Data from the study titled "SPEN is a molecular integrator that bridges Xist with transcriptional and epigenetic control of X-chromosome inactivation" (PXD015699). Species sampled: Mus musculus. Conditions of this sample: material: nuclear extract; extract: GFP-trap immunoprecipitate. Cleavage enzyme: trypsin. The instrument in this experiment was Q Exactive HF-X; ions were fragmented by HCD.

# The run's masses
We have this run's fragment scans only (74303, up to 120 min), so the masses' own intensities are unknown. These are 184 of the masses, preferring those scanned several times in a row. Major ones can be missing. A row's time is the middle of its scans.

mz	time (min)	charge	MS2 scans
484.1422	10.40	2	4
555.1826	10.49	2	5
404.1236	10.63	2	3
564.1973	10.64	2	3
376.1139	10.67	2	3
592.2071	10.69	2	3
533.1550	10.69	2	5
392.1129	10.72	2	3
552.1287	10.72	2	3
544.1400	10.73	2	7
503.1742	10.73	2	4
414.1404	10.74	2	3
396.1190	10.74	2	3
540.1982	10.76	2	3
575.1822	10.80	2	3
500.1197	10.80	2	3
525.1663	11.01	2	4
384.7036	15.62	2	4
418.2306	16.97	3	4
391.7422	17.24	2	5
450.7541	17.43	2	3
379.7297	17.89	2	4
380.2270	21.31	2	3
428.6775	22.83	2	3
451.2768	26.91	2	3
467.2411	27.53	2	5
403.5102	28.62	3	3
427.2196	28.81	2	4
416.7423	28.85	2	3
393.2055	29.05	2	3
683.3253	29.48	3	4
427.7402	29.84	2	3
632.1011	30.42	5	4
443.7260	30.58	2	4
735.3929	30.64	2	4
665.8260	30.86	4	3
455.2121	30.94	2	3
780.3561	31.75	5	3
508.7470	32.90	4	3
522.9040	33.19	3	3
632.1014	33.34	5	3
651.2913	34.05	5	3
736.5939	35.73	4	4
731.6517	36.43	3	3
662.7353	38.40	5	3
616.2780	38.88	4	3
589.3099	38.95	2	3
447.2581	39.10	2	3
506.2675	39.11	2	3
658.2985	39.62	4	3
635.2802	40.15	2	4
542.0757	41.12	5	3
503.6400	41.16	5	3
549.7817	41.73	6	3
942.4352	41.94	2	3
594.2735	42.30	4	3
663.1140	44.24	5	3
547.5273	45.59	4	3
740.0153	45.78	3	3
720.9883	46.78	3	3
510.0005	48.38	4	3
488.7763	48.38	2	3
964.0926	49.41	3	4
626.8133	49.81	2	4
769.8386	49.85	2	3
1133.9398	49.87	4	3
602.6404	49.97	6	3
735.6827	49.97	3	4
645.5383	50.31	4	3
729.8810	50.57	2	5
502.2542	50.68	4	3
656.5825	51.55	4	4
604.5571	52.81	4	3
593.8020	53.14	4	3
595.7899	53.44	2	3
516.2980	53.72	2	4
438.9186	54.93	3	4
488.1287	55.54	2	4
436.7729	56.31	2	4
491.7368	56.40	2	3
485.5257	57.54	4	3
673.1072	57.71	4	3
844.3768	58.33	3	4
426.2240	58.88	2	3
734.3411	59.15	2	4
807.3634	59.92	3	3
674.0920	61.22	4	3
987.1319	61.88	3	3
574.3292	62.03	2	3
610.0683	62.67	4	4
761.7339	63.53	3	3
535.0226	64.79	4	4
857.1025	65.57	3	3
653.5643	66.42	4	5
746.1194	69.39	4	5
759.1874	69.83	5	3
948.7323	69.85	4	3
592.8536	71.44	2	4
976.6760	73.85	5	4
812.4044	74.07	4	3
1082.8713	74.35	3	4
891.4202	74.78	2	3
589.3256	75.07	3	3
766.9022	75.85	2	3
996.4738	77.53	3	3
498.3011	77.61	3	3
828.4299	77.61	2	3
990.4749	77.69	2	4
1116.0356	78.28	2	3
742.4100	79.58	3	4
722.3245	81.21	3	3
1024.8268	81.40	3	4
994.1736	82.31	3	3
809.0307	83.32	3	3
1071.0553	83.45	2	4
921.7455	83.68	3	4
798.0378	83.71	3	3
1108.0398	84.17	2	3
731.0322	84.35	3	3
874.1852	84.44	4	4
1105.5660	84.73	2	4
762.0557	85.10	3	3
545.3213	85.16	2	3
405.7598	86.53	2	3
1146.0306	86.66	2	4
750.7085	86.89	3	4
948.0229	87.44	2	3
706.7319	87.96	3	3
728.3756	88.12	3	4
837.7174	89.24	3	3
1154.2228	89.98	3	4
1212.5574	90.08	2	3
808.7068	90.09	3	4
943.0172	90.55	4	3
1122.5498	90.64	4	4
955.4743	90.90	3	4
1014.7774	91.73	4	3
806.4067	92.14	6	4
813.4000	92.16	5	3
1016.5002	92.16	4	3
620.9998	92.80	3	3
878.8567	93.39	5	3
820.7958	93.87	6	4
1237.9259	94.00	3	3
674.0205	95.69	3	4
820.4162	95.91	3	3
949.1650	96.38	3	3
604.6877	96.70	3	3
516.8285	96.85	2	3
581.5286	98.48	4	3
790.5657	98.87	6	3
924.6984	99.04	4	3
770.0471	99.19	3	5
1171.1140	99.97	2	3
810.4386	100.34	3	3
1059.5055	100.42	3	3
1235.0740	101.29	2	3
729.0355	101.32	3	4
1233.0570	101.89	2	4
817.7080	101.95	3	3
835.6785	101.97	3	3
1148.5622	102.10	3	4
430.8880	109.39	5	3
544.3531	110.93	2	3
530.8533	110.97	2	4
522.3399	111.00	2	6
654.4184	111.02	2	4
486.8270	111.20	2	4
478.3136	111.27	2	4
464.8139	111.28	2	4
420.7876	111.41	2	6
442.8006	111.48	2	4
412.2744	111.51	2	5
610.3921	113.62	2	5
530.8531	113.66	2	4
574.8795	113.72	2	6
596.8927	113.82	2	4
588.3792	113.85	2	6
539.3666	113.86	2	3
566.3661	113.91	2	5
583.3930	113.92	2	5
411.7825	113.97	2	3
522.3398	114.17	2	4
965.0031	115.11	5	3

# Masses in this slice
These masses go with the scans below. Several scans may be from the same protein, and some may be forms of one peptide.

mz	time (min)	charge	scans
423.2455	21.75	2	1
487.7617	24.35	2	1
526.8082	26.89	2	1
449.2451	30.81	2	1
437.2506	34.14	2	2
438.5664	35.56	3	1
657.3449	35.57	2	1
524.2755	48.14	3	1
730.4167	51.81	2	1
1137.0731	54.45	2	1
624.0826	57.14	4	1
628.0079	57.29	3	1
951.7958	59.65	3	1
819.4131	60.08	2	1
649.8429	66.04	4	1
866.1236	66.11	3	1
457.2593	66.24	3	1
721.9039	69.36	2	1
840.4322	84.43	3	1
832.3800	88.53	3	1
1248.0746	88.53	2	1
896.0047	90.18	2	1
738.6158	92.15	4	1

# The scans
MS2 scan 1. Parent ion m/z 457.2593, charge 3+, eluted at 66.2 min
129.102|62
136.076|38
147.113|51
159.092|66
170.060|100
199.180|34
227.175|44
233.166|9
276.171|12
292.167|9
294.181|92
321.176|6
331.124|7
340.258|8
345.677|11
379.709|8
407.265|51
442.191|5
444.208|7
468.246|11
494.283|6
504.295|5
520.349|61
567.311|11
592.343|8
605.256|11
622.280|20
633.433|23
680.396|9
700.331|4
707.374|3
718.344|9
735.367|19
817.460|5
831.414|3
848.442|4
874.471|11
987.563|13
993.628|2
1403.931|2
Peptide call: WPVLGHLVFSSK - 99%
Protein: U3 small nucleolar RNA-associated protein 25 homolog (Utp25, Q8BTT6)
What each peak is: 129.10 y(1)-H2O; 147.11 y(1); 159.09 immonium W; 321.18 y(3); 468.25 y(4); 494.28 y(9)^2+; 504.30 int(PVLGH); 567.31 y(5); 592.34 y(11)^2+; 680.40 y(6); 817.46 y(7); 874.47 y(8); 987.56 y(9)
Probable second peptide in the scan: YKDTNLLILFK/3 at m/z 456.60, with 292.17 b(2); 294.18 y(2); 407.27 y(3); 520.35 y(4); 622.28 b(5); 633.43 y(5); 735.37 b(6)

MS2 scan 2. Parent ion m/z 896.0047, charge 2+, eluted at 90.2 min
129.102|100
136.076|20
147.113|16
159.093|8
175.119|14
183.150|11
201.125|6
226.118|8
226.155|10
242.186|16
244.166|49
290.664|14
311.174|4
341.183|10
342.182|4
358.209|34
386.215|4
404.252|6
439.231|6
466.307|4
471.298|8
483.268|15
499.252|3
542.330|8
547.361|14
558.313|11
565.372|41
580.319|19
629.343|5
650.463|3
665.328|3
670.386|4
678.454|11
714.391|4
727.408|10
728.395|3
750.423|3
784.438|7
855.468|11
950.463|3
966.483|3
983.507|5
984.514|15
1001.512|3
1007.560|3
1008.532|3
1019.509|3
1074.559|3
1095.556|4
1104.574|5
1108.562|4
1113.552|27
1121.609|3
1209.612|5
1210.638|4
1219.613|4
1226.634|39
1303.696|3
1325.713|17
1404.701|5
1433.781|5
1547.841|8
Peptide call: EAIRLSLEQALPPEPK - 45%; alternatively something unlisted - 55%
Protein: FAS-associated factor 1 (Faf1, P54731), if the peptide is right
What each peak is: 129.10 y(1)-H2O; 147.11 y(1); 226.16 y(2)-H2O; 244.17 y(2); 670.39 b(6); 1008.53 y(9); 1104.57 y(10)-NH3; 1121.61 y(10); 1547.84 b(14)

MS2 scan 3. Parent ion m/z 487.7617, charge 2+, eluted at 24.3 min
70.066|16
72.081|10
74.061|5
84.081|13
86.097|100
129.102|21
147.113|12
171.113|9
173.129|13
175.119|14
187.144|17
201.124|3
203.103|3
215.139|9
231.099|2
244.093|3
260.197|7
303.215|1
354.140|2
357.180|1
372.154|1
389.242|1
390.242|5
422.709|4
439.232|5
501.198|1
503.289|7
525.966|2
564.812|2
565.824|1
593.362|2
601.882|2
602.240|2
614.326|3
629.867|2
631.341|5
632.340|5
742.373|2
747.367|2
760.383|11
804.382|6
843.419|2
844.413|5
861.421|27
Peptide call: ITEQNELK - 99%
Protein: Structural maintenance of chromosomes flexible hinge domain-containing protein 1 (Smchd1, Q6P5D8)
What each peak is: 74.06 immonium T; 84.08 immonium K-NH3; 86.10 immonium L/I; 129.10 y(1)-H2O; 147.11 y(1); 187.14 a(2); 203.10 int(TE-CO); 215.14 b(2); 231.10 int(TE); 244.09 int(NE); 260.20 y(2); 354.14 int(EQN-H2O); 357.18 int(NEL); 372.15 int(EQN); 389.24 y(3); 422.71 y(7)-NH3^2+; 501.20 int(EQNE); 631.34 y(5); 742.37 y(6)-H2O; 760.38 y(6); 843.42 y(7)-H2O; 844.41 y(7)-NH3

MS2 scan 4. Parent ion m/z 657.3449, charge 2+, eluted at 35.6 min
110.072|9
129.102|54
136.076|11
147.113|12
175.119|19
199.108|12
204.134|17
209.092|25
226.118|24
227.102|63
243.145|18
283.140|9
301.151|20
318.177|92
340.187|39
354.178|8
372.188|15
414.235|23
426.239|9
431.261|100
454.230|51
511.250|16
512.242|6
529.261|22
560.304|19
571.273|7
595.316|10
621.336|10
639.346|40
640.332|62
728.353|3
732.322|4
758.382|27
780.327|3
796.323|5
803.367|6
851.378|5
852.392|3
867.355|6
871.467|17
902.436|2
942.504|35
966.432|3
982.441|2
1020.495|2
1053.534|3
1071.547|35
Peptide call: NKEAIYSGYIR - 99%
Protein: Structural maintenance of chromosomes flexible hinge domain-containing protein 1 (Smchd1, Q6P5D8)
What each peak is: 136.08 immonium Y; 175.12 y(1); 226.12 b(2)-NH3; 243.15 b(2); 354.18 b(3)-H2O; 372.19 b(3); 595.32 y(5); 758.38 y(6); 871.47 y(7); 942.50 y(8); 1053.53 y(9)-H2O; 1071.55 y(9)

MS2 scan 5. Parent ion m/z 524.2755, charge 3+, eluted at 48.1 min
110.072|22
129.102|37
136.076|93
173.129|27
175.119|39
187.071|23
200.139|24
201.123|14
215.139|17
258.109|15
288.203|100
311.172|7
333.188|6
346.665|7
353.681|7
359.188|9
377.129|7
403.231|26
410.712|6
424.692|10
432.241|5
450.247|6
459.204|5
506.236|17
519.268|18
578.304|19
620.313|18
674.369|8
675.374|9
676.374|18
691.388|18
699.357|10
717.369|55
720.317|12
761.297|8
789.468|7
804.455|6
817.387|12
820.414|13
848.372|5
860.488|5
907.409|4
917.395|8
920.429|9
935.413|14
Peptide call: QLHAQLYPTWSAR - 99%
Protein: Transcription factor 7-like 1 (Tcf7l1, Q9Z1J1)
What each peak is: 110.07 immonium H; 136.08 immonium Y; 175.12 y(1); 333.19 y(3); 359.19 y(6)^2+; 450.25 b(4); 519.27 y(4); 578.30 b(5); 620.31 y(5); 674.37 b(6)-NH3; 691.39 b(6); 699.36 y(6)-H2O; 717.37 y(6)

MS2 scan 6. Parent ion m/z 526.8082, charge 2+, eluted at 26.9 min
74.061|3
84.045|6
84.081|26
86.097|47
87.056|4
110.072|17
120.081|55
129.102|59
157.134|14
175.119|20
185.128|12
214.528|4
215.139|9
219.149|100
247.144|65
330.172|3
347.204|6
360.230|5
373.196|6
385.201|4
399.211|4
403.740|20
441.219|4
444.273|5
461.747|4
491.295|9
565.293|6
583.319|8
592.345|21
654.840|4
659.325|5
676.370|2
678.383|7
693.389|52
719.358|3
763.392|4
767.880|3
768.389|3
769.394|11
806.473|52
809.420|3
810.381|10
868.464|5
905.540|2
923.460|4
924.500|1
Peptide call: FVITTTSRK - 99%
Protein: Structural maintenance of chromosomes flexible hinge domain-containing protein 1 (Smchd1, Q6P5D8)
What each peak is: 74.06 immonium T; 84.08 immonium K-NH3; 86.10 immonium L/I; 120.08 immonium F; 129.10 y(1)-H2O; 215.14 int(IT); 219.15 a(2); 247.14 b(2); 360.23 b(3); 403.74 y(7)^2+; 444.27 y(8)-H2O^2+; 491.30 y(4); 592.35 y(5); 676.37 y(6)-NH3; 693.39 y(6); 806.47 y(7); 905.54 y(8)

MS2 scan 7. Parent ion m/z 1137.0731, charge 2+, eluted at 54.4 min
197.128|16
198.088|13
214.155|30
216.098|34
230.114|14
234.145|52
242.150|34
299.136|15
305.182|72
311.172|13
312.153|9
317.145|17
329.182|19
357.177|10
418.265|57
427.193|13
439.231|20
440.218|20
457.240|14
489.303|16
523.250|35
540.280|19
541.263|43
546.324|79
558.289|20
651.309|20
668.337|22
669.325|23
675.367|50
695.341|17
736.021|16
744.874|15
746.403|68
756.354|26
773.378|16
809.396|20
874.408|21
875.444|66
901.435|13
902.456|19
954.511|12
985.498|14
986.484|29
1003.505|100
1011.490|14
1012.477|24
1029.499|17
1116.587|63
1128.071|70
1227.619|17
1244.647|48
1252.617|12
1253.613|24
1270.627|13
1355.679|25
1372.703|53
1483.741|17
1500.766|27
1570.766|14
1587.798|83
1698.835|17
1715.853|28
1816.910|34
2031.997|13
Peptide call: QLSQTQSQQQIQEAEGALASK - 99%
Protein: Transcription factor 7-like 1 (Tcf7l1, Q9Z1J1)
What each peak is: 198.09 int(SQ-H2O); 214.16 a(2); 216.10 int(SQ); 230.11 int(QT); 234.15 y(2); 242.15 b(2); 299.14 int(SQT-H2O); 305.18 y(3); 311.17 b(3)-H2O; 312.15 b(3)-NH3; 317.15 int(SQT); 329.18 b(3); 418.27 y(4); 439.23 b(4)-H2O; 440.22 b(4)-NH3; 457.24 b(4); 489.30 y(5); 540.28 b(5)-H2O; 541.26 b(5)-NH3; 546.32 y(6); 558.29 b(5); 668.34 b(6)-H2O; 669.33 b(6)-NH3; 675.37 y(7); 746.40 y(8); 756.35 b(7)-NH3; 773.38 b(7); 875.44 y(9); 901.44 b(8); 985.50 y(10)-H2O; 986.48 y(10)-NH3; 1003.51 y(10); 1011.49 b(9)-H2O; 1012.48 b(9)-NH3; 1029.50 b(9); 1116.59 y(11); 1128.07 prec-H2O^2+; 1227.62 y(12)-NH3; 1244.65 y(12); 1252.62 b(11)-H2O; 1253.61 b(11)-NH3; 1270.63 b(11); 1355.68 y(13)-NH3; 1372.70 y(13); 1483.74 y(14)-NH3; 1500.77 y(14); 1570.77 y(15)-NH3; 1587.80 y(15); 1698.84 y(16)-NH3; 1715.85 y(16); 1816.91 y(17); 2032.00 y(19)

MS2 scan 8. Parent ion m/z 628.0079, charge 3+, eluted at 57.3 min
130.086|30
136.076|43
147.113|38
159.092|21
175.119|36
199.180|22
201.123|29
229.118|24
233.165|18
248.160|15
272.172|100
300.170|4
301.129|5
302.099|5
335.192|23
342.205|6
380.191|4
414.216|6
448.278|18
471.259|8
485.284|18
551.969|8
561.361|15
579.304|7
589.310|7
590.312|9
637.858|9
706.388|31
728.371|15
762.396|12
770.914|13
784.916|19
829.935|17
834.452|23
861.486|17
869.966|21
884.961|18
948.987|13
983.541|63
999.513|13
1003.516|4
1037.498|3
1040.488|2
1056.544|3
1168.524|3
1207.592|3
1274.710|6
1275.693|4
Peptide call: LDIEHGEKVNWLLSTK - 99%
Protein: WD repeat-containing protein 53 (Wdr53, Q9DB94)
What each peak is: 130.09 y(1)-NH3; 147.11 y(1); 201.12 a(2); 229.12 b(2); 248.16 y(2); 335.19 y(3); 342.21 b(3); 380.19 int(IEH); 414.22 int(NWL); 448.28 y(4); 471.26 int(EKVN); 551.97 y(14)^3+; 561.36 y(5); 590.31 y(15)^3+; 637.86 y(11)^2+; 706.39 y(12)^2+; 762.40 y(13)-NH3^2+; 770.91 y(13)^2+; 861.49 y(7); 884.96 y(15)^2+; 1003.52 b(9)-H2O; 1274.71 y(11)

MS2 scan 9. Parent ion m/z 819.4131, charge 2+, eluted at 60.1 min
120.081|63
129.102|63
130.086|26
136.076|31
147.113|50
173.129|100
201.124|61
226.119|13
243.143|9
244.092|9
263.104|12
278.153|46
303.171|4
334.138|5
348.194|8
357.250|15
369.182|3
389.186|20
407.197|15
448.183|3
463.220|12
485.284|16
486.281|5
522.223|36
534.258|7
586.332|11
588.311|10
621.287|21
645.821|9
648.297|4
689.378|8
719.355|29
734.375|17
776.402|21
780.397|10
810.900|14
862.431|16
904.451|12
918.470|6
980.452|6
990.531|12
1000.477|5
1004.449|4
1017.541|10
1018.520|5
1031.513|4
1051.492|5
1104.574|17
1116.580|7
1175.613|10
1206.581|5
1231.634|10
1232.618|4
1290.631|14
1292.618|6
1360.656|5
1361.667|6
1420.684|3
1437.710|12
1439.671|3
Peptide call: SLFDANKQLVDEMK - 99%
Protein: Structural maintenance of chromosomes flexible hinge domain-containing protein 1 (Smchd1, Q6P5D8)
What each peak is: 120.08 immonium F; 129.10 y(1)-H2O; 130.09 y(1)-NH3; 147.11 y(1); 173.13 a(2); 201.12 b(2); 243.14 int(NK); 263.10 int(FD); 278.15 y(2); 334.14 int(FDA); 348.19 b(3); 389.19 y(3)-H2O; 407.20 y(3); 448.18 int(FDAN); 463.22 b(4); 522.22 y(4); 534.26 b(5); 588.31 y(10)^2+; 621.29 y(5); 645.82 y(11)^2+; 648.30 b(6); 719.36 y(12)^2+; 734.38 y(6); 776.40 b(7); 810.90 prec-NH3^2+; 862.43 y(7); 904.45 b(8); 990.53 y(8); 1017.54 b(9); 1104.57 y(9); 1175.61 y(10); 1231.63 b(11); 1290.63 y(11); 1420.68 y(12)-NH3; 1437.71 y(12)

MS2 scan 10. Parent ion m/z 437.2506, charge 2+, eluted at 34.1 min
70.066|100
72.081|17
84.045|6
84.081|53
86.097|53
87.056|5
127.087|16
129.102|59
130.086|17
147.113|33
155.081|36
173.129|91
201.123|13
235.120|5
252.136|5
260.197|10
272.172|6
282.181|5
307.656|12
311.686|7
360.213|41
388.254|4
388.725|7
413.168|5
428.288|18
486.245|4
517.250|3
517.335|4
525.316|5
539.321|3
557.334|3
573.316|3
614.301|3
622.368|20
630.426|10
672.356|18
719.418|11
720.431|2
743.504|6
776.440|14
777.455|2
Peptide call: PGPPHQLK - 99%
Protein: Structural maintenance of chromosomes flexible hinge domain-containing protein 1 (Smchd1, Q6P5D8)
What each peak is: 70.07 immonium P; 84.05 immonium Q-NH3; 84.08 immonium K-NH3; 86.10 immonium L/I; 127.09 a(2); 129.10 y(1)-H2O; 130.09 y(1)-NH3; 147.11 y(1); 155.08 b(2); 235.12 int(PH); 252.14 b(3); 260.20 y(2); 307.66 b(6)^2+; 311.69 y(5)^2+; 360.21 y(6)^2+; 388.25 y(3); 388.73 y(7)^2+; 486.25 b(5); 525.32 y(4); 573.32 int(PPHQL); 614.30 b(6); 622.37 y(5); 719.42 y(6); 776.44 y(7)

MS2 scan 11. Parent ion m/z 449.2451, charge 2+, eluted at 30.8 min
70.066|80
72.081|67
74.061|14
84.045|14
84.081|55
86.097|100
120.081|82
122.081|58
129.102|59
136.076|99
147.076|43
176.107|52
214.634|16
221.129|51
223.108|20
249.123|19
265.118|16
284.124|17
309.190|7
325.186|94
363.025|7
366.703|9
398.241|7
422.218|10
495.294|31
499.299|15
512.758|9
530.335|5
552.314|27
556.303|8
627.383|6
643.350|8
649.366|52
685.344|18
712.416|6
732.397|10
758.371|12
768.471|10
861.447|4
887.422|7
Peptide call: FTPGPPGPK - 99%
Protein: Structural maintenance of chromosomes flexible hinge domain-containing protein 1 (Smchd1, Q6P5D8)
What each peak is: 70.07 immonium P; 74.06 immonium T; 84.08 immonium K-NH3; 120.08 immonium F; 129.10 y(1)-H2O; 221.13 a(2); 249.12 b(2); 325.19 y(7)^2+; 366.70 y(8)-H2O^2+; 398.24 y(4); 495.29 y(5); 552.31 y(6); 649.37 y(7); 732.40 y(8)-H2O

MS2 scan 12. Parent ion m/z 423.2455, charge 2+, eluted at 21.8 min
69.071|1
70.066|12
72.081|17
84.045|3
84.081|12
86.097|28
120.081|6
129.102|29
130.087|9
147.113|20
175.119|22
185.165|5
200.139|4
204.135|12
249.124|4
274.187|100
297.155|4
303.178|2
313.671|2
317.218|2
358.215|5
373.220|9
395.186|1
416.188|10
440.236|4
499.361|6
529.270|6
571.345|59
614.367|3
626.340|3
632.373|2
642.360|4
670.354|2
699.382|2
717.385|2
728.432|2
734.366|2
Peptide call: RSGDILGK - 75%; alternatively something unlisted - 25%
Protein: Structural maintenance of chromosomes flexible hinge domain-containing protein 1 (Smchd1, Q6P5D8), if the peptide is right
What each peak is: 84.08 immonium K-NH3; 86.10 immonium L/I; 129.10 y(1)-H2O; 130.09 y(1)-NH3; 147.11 y(1); 204.14 y(2); 317.22 y(3); 416.19 b(4); 529.27 b(5); 642.36 b(6); 699.38 b(7)

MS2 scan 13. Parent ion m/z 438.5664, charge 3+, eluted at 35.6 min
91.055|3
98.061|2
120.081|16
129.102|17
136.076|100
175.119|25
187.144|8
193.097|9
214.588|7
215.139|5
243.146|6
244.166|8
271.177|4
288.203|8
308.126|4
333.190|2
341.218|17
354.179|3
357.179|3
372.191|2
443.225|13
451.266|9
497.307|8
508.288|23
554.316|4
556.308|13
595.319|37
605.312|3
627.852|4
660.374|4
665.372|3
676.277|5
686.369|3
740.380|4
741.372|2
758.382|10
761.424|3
Same neutral mass as scan 4, at another charge and at about the same time. The peaks in common include scan 4's b(2), b(3), y(1), y(5) and y(6).
Peptide call: NKEAIYSGYIR - 99%
Protein: Structural maintenance of chromosomes flexible hinge domain-containing protein 1 (Smchd1, Q6P5D8)
What each peak is: 136.08 immonium Y; 175.12 y(1); 243.15 b(2); 271.18 y(2)-NH3; 288.20 y(2); 308.13 int(YSG); 354.18 b(3)-H2O; 372.19 b(3); 443.23 b(4); 451.27 y(3); 508.29 y(4); 556.31 b(5); 595.32 y(5); 758.38 y(6)

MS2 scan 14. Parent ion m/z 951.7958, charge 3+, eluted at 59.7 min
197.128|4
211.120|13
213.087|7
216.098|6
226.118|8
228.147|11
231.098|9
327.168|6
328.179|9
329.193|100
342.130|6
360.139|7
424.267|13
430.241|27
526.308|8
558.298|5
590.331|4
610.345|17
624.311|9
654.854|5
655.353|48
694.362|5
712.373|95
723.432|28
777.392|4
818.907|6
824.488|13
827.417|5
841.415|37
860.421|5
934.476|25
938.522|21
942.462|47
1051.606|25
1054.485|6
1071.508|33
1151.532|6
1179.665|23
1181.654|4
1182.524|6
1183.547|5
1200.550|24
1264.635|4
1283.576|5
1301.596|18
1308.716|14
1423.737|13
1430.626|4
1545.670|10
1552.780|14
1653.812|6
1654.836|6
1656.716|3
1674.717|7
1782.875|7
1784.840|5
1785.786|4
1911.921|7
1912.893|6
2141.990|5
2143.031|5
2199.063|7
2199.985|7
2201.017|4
Peptide call: ARPVWITNLQEDETEETEGPQTPGR - 99%
Protein: WD repeat-containing protein 53 (Wdr53, Q9DB94)
What each peak is: 197.13 int(PV); 211.12 b(2)-NH3; 213.09 int(ET-H2O); 216.10 int(TN); 226.12 int(PQ); 228.15 b(2); 231.10 int(ET); 327.17 int(PQT); 328.18 y(6)^2+; 329.19 y(3); 342.13 int(ETE-H2O); 360.14 int(ETE); 424.27 b(4); 430.24 y(4); 526.31 b(9)^2+; 558.30 y(5); 590.33 b(10)^2+; 610.35 b(5); 654.85 b(11)^2+; 655.35 y(6); 694.36 y(7)-H2O; 712.37 y(7); 723.43 b(6); 818.91 b(14)-NH3^2+; 824.49 b(7); 827.42 b(14)^2+; 841.42 y(8); 938.52 b(8); 942.46 y(9); 1051.61 b(9); 1054.49 y(10)-NH3; 1071.51 y(10); 1179.67 b(10); 1182.52 y(11)-H2O; 1200.55 y(11); 1283.58 y(12)-H2O; 1301.60 y(12); 1308.72 b(11); 1423.74 b(12); 1430.63 y(13); 1545.67 y(14); 1552.78 b(13); 1653.81 b(14); 1656.72 y(15)-H2O; 1674.72 y(15); 1782.88 b(15); 1911.92 b(16); 2141.99 b(18)

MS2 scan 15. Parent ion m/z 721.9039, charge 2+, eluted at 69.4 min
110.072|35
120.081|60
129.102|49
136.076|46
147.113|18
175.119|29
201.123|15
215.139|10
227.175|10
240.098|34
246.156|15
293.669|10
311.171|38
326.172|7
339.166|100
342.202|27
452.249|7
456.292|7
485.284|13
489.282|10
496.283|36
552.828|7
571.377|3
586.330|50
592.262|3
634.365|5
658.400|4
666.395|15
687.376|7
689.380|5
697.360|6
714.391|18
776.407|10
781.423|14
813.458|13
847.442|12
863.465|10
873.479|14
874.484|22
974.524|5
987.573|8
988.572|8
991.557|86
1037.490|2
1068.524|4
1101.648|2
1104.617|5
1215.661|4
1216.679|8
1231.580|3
Peptide call: [Gln->pyro-Glu]-QQVLPLDSIYRK - 99%
Protein: Structural maintenance of chromosomes flexible hinge domain-containing protein 1 (Smchd1, Q6P5D8)
What each peak is: 129.10 y(1)-H2O; 136.08 immonium Y; 147.11 y(1); 201.12 int(SI); 240.10 b(2); 311.17 a(3); 326.17 int(PLD); 339.17 b(3); 452.25 b(4); 496.28 y(8)^2+; 552.83 y(9)^2+; 666.40 y(5); 781.42 y(6); 974.52 y(8)-NH3; 991.56 y(8)

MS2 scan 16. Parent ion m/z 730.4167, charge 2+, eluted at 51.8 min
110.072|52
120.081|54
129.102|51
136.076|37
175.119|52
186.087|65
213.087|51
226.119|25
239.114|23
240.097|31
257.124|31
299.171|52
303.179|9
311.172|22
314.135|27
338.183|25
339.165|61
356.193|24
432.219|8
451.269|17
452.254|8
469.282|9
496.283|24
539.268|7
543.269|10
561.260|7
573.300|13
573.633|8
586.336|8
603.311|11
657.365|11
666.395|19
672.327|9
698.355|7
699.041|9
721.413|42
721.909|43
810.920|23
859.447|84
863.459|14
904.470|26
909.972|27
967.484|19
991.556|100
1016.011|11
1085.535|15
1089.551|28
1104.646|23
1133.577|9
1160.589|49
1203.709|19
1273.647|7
Compared with scan 15, this peptide measures about 17.03 Da heavier. The peaks in common include scan 15's y(5), y(8) and y(8)^2+. Shifted by that mass: scan 15's b(2) to 257.12, b(3) to 356.19, b(4) to 469.28.
Peptide call: QQVLPLDSIYRK - 90%
Protein: Structural maintenance of chromosomes flexible hinge domain-containing protein 1 (Smchd1, Q6P5D8)
What each peak is: 129.10 y(1)-H2O; 136.08 immonium Y; 239.11 b(2)-H2O; 240.10 b(2)-NH3; 257.12 b(2); 338.18 b(3)-H2O; 339.17 b(3)-NH3; 356.19 b(3); 451.27 b(4)-H2O; 452.25 b(4)-NH3; 469.28 b(4); 496.28 y(8)^2+; 657.37 b(11)^2+; 666.40 y(5); 721.41 prec-H2O^2+; 721.91 prec-NH3^2+; 863.46 b(8)-H2O; 991.56 y(8); 1104.65 y(9); 1203.71 y(10)
Probable second peptide in the scan: NAIANASTLAEVER/2 at m/z 729.88, with 175.12 y(1); 186.09 b(2); 299.17 b(3); 603.31 y(5); 904.47 y(8); 1089.55 y(10); 1160.59 y(11)

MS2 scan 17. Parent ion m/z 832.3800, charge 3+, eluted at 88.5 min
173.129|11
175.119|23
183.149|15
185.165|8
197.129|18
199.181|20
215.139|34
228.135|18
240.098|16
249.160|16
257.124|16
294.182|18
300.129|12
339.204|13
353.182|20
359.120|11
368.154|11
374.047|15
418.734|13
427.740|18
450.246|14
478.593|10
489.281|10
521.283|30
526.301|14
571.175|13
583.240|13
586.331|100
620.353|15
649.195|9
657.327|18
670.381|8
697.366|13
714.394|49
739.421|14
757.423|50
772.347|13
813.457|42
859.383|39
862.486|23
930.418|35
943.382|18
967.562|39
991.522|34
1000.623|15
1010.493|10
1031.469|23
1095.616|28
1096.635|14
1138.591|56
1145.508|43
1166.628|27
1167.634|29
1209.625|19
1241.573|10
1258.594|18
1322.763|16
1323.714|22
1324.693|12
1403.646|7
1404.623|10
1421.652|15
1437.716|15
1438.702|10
Peptide call: EIQDDMQTLYINTASDSFEFK - 90%
Protein: Structural maintenance of chromosomes flexible hinge domain-containing protein 1 (Smchd1, Q6P5D8)
What each peak is: 215.14 a(2); 294.18 y(2); 353.18 b(3)-H2O; 359.12 int(QDD); 583.24 b(5)-H2O; 657.33 y(5); 772.35 y(6); 859.38 y(7); 930.42 y(8); 943.38 b(8)-H2O; 1031.47 y(9); 1145.51 y(10); 1241.57 y(11)-NH3; 1258.59 y(11); 1403.65 y(12)-H2O; 1404.62 y(12)-NH3; 1421.65 y(12)

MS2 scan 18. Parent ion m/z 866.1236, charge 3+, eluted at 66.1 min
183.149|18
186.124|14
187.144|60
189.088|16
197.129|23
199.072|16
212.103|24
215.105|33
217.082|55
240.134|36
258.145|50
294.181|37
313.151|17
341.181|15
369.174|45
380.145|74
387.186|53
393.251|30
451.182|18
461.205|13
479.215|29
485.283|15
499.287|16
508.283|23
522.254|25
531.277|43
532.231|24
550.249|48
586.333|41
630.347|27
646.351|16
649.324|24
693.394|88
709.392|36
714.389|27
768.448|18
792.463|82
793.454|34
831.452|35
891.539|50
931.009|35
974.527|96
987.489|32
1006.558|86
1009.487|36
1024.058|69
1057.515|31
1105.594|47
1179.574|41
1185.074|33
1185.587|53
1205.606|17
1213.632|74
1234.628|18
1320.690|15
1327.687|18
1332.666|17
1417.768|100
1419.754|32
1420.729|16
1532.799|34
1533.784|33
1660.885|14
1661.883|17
Peptide call: AVSEYVSSIKDPSNLDVVGKDVFK - 99%
Protein: Constitutive coactivator of PPAR-gamma-like protein 2 (Fam120c, Q8C3F2)
What each peak is: 186.12 int(GK); 189.09 int(SE-CO); 197.13 y(3)^2+; 199.07 int(SE-H2O); 217.08 int(SE); 240.13 b(3)-H2O; 258.15 b(3); 294.18 y(2); 341.18 int(KDP); 369.17 b(4)-H2O; 380.15 int(SEY); 387.19 b(4); 393.25 y(3); 479.22 int(VSEY); 508.28 y(4); 522.25 a(5); 550.25 b(5); 649.32 b(6); 693.39 y(6); 709.39 y(13)^2+; 792.46 y(7); 891.54 y(8); 931.01 y(17)^2+; 974.53 y(18)^2+; 1006.56 y(9); 1024.06 y(19)^2+; 1105.59 y(20)^2+; 1179.57 b(11); 1213.63 y(22)^2+; 1417.77 y(13); 1532.80 y(14); 1660.89 y(15); 1661.88 y(15) M+1

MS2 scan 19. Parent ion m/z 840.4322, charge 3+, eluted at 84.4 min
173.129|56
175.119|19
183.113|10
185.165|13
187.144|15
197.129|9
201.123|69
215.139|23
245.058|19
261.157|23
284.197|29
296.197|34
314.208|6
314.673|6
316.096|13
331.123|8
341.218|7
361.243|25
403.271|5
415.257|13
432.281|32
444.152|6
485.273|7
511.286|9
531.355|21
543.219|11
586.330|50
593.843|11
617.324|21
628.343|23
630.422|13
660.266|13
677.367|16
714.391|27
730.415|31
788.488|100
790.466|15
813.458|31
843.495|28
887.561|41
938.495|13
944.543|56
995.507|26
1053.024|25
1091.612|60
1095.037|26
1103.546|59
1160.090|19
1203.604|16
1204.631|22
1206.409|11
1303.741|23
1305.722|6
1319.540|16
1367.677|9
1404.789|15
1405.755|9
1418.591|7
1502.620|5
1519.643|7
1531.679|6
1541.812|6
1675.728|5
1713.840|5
Peptide call: LSITDNYGNHTGMDLVGTVVATIK - 99%
Protein: Structural maintenance of chromosomes flexible hinge domain-containing protein 1 (Smchd1, Q6P5D8)
What each peak is: 173.13 a(2); 183.11 b(2)-H2O; 187.14 int(IT-CO); 197.13 int(IT-H2O); 201.12 b(2); 215.14 int(IT); 296.20 b(3)-H2O; 314.21 b(3); 331.12 int(TDN); 361.24 y(3); 415.26 b(4); 432.28 y(4); 531.36 y(5); 630.42 y(6); 788.49 y(8); 887.56 y(9); 938.50 y(18)^2+; 995.51 y(19)^2+; 1053.02 y(20)^2+; 1095.04 y(21)-NH3^2+; 1103.55 y(21)^2+; 1160.09 y(22)^2+; 1203.60 y(23)^2+; 1303.74 y(13); 1404.79 y(14); 1502.62 b(14)-NH3; 1519.64 b(14); 1541.81 y(15)

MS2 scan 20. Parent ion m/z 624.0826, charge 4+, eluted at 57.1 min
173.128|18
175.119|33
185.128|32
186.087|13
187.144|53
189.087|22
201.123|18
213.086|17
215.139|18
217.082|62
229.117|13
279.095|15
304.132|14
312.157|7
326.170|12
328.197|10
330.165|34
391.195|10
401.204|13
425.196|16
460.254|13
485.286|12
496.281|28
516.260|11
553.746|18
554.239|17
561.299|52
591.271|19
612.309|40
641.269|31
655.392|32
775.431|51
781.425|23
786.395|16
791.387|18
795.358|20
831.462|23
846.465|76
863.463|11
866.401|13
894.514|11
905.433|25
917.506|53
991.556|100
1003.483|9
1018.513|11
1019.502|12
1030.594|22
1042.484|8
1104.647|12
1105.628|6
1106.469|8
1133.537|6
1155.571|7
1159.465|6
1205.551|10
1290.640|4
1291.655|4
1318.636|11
Relative to scan 16, this peptide measures about 1033.48 Da heavier. The peaks in common include scan 16's y(8), y(8)^2+ and y(9).
Peptide call: AIYDETQGRQQVLPLDSIYRK - 90%
Protein: Structural maintenance of chromosomes flexible hinge domain-containing protein 1 (Smchd1, Q6P5D8)
What each peak is: 185.13 b(2); 496.28 y(8)^2+; 781.43 y(6); 894.51 y(7); 991.56 y(8); 1104.65 y(9)
Probable second peptide in the scan: SELAATLGLSER/2 at m/z 623.84, with 175.12 y(1); 217.08 b(2); 330.17 b(3); 391.20 y(3); 401.20 b(4); 561.30 y(5); 775.43 y(7); 846.47 y(8); 917.51 y(9); 1030.59 y(10)

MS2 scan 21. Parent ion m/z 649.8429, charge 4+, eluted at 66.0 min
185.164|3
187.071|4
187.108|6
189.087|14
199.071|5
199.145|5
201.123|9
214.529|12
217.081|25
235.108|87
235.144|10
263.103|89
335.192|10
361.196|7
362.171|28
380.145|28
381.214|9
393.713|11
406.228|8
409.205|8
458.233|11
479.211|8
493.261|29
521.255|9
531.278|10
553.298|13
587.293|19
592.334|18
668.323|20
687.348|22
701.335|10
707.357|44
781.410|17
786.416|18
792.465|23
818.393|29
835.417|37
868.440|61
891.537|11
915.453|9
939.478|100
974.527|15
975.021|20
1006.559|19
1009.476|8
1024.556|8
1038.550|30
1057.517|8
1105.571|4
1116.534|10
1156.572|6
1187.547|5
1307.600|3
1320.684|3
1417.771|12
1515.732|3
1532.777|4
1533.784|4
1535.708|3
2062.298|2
The same neutral mass as scan 18, at another charge and at about the same time. The peaks in common include scan 18's y(7), y(8), y(9), y(13), y(14) and y(18)^2+.
Peptide call: AVSEYVSSIKDPSNLDVVGKDVFK - 90%
Protein: Constitutive coactivator of PPAR-gamma-like protein 2 (Fam120c, Q8C3F2)
What each peak is: 792.47 y(7); 891.54 y(8); 974.53 y(18)^2+; 975.02 y(18)^2+ M+1; 1006.56 y(9); 1417.77 y(13); 1532.78 y(14); 1533.78 y(14) M+1
Probable second peptide in the scan: DFVASIDATYAK/2 at m/z 650.83, with 263.10 b(2); 362.17 b(3); 381.21 y(3); 553.30 y(5); 668.32 y(6); 781.41 y(7); 868.44 y(8); 939.48 y(9); 1038.55 y(10)

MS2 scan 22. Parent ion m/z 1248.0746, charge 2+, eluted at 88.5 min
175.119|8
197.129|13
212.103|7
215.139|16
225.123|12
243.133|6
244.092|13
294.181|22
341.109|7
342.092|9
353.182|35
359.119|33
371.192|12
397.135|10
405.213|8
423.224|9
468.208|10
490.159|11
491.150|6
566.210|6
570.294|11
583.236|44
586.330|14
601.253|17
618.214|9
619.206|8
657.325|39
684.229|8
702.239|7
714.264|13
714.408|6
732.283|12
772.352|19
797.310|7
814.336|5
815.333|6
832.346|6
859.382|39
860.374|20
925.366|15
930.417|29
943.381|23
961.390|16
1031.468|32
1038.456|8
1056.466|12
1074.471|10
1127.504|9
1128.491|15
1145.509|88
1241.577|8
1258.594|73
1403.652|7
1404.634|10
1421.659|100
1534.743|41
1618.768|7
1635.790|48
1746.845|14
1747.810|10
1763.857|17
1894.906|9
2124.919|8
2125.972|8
The same neutral mass as scan 17, in a different charge state and at about the same time. The peaks in common include scan 17's y(5), y(6), y(7), y(8), y(9), y(10), y(11) and y(12).
Peptide call: EIQDDMQTLYINTASDSFEFK - 90%
Protein: Structural maintenance of chromosomes flexible hinge domain-containing protein 1 (Smchd1, Q6P5D8)
What each peak is: 215.14 a(2); 225.12 b(2)-H2O; 243.13 b(2); 244.09 int(QD); 294.18 y(2); 353.18 b(3)-H2O; 359.12 int(QDD); 371.19 b(3); 405.21 y(3)-H2O; 423.22 y(3); 468.21 b(4)-H2O; 490.16 int(QDDM); 570.29 y(4); 583.24 b(5)-H2O; 601.25 b(5); 657.33 y(5); 732.28 b(6); 772.35 y(6); 859.38 y(7); 930.42 y(8); 943.38 b(8)-H2O; 961.39 b(8); 1031.47 y(9); 1056.47 b(9)-H2O; 1074.47 b(9); 1127.50 y(10)-H2O; 1128.49 y(10)-NH3; 1145.51 y(10); 1241.58 y(11)-NH3; 1258.59 y(11); 1403.65 y(12)-H2O; 1404.63 y(12)-NH3; 1421.66 y(12); 1534.74 y(13); 1635.79 y(14); 1746.85 y(15)-NH3; 1763.86 y(15); 1894.91 y(16); 2124.92 y(18)

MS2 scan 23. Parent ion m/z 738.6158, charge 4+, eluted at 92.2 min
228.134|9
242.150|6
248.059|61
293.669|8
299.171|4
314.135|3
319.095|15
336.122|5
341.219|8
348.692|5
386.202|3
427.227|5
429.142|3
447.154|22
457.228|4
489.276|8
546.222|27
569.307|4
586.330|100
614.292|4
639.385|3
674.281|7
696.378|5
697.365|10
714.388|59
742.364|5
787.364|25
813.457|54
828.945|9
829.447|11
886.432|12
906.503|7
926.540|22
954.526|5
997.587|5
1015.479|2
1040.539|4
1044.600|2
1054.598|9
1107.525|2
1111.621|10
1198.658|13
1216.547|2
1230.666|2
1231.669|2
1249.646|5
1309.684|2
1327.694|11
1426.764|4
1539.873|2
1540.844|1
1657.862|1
Peptide call: unidentified

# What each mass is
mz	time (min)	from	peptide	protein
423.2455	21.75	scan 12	RSGDILGK (uncertain)	Smchd1, if the peptide is right
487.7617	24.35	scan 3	ITEQNELK	Smchd1
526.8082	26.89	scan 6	FVITTTSRK	Smchd1
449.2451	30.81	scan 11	FTPGPPGPK	Smchd1
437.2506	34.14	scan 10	PGPPHQLK	Smchd1
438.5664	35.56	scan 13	NKEAIYSGYIR	Smchd1
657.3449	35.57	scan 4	NKEAIYSGYIR	Smchd1
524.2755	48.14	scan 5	QLHAQLYPTWSAR	Tcf7l1
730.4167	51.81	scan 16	QQVLPLDSIYRK	Smchd1
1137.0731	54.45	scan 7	QLSQTQSQQQIQEAEGALASK	Tcf7l1
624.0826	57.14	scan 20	AIYDETQGRQQVLPLDSIYRK	Smchd1
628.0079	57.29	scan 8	LDIEHGEKVNWLLSTK	Wdr53
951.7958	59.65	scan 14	ARPVWITNLQEDETEETEGPQTPGR	Wdr53
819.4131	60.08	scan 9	SLFDANKQLVDEMK	Smchd1
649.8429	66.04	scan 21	AVSEYVSSIKDPSNLDVVGKDVFK	Fam120c
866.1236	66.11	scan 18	AVSEYVSSIKDPSNLDVVGKDVFK	Fam120c
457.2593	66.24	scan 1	WPVLGHLVFSSK	Utp25
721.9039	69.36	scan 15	[Gln->pyro-Glu]-QQVLPLDSIYRK	Smchd1
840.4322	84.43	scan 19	LSITDNYGNHTGMDLVGTVVATIK	Smchd1
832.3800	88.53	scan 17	EIQDDMQTLYINTASDSFEFK	Smchd1
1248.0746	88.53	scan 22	EIQDDMQTLYINTASDSFEFK	Smchd1
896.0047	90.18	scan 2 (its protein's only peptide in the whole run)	EAIRLSLEQALPPEPK (only a guess)	Faf1, if the peptide is right (rests on one peptide)
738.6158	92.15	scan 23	unassigned	-

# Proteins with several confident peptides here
- Scans 3, 4, 6, 9, 10, 11, 13, 15, 16, 17, 19, 20 and 22: 10 peptides of Structural maintenance of chromosomes flexible hinge domain-containing protein 1 (Smchd1, Q6P5D8). These scans cover residues 72-80, 278-288, 394-414, 924-931, 1225-1233, 1520-1543, 1643-1656, 1697-1704 and 1763-1783 of its 2007 residues. Scan 12 may belong here too.
- Scans 5 and 7: 2 peptides of Transcription factor 7-like 1 (Tcf7l1, Q9Z1J1). These scans cover residues 400-412 and 426-446 of its 584 residues.
- Scans 8 and 14: 2 peptides of WD repeat-containing protein 53 (Wdr53, Q9DB94). These scans cover residues 169-193 and 319-334 of its 358 residues.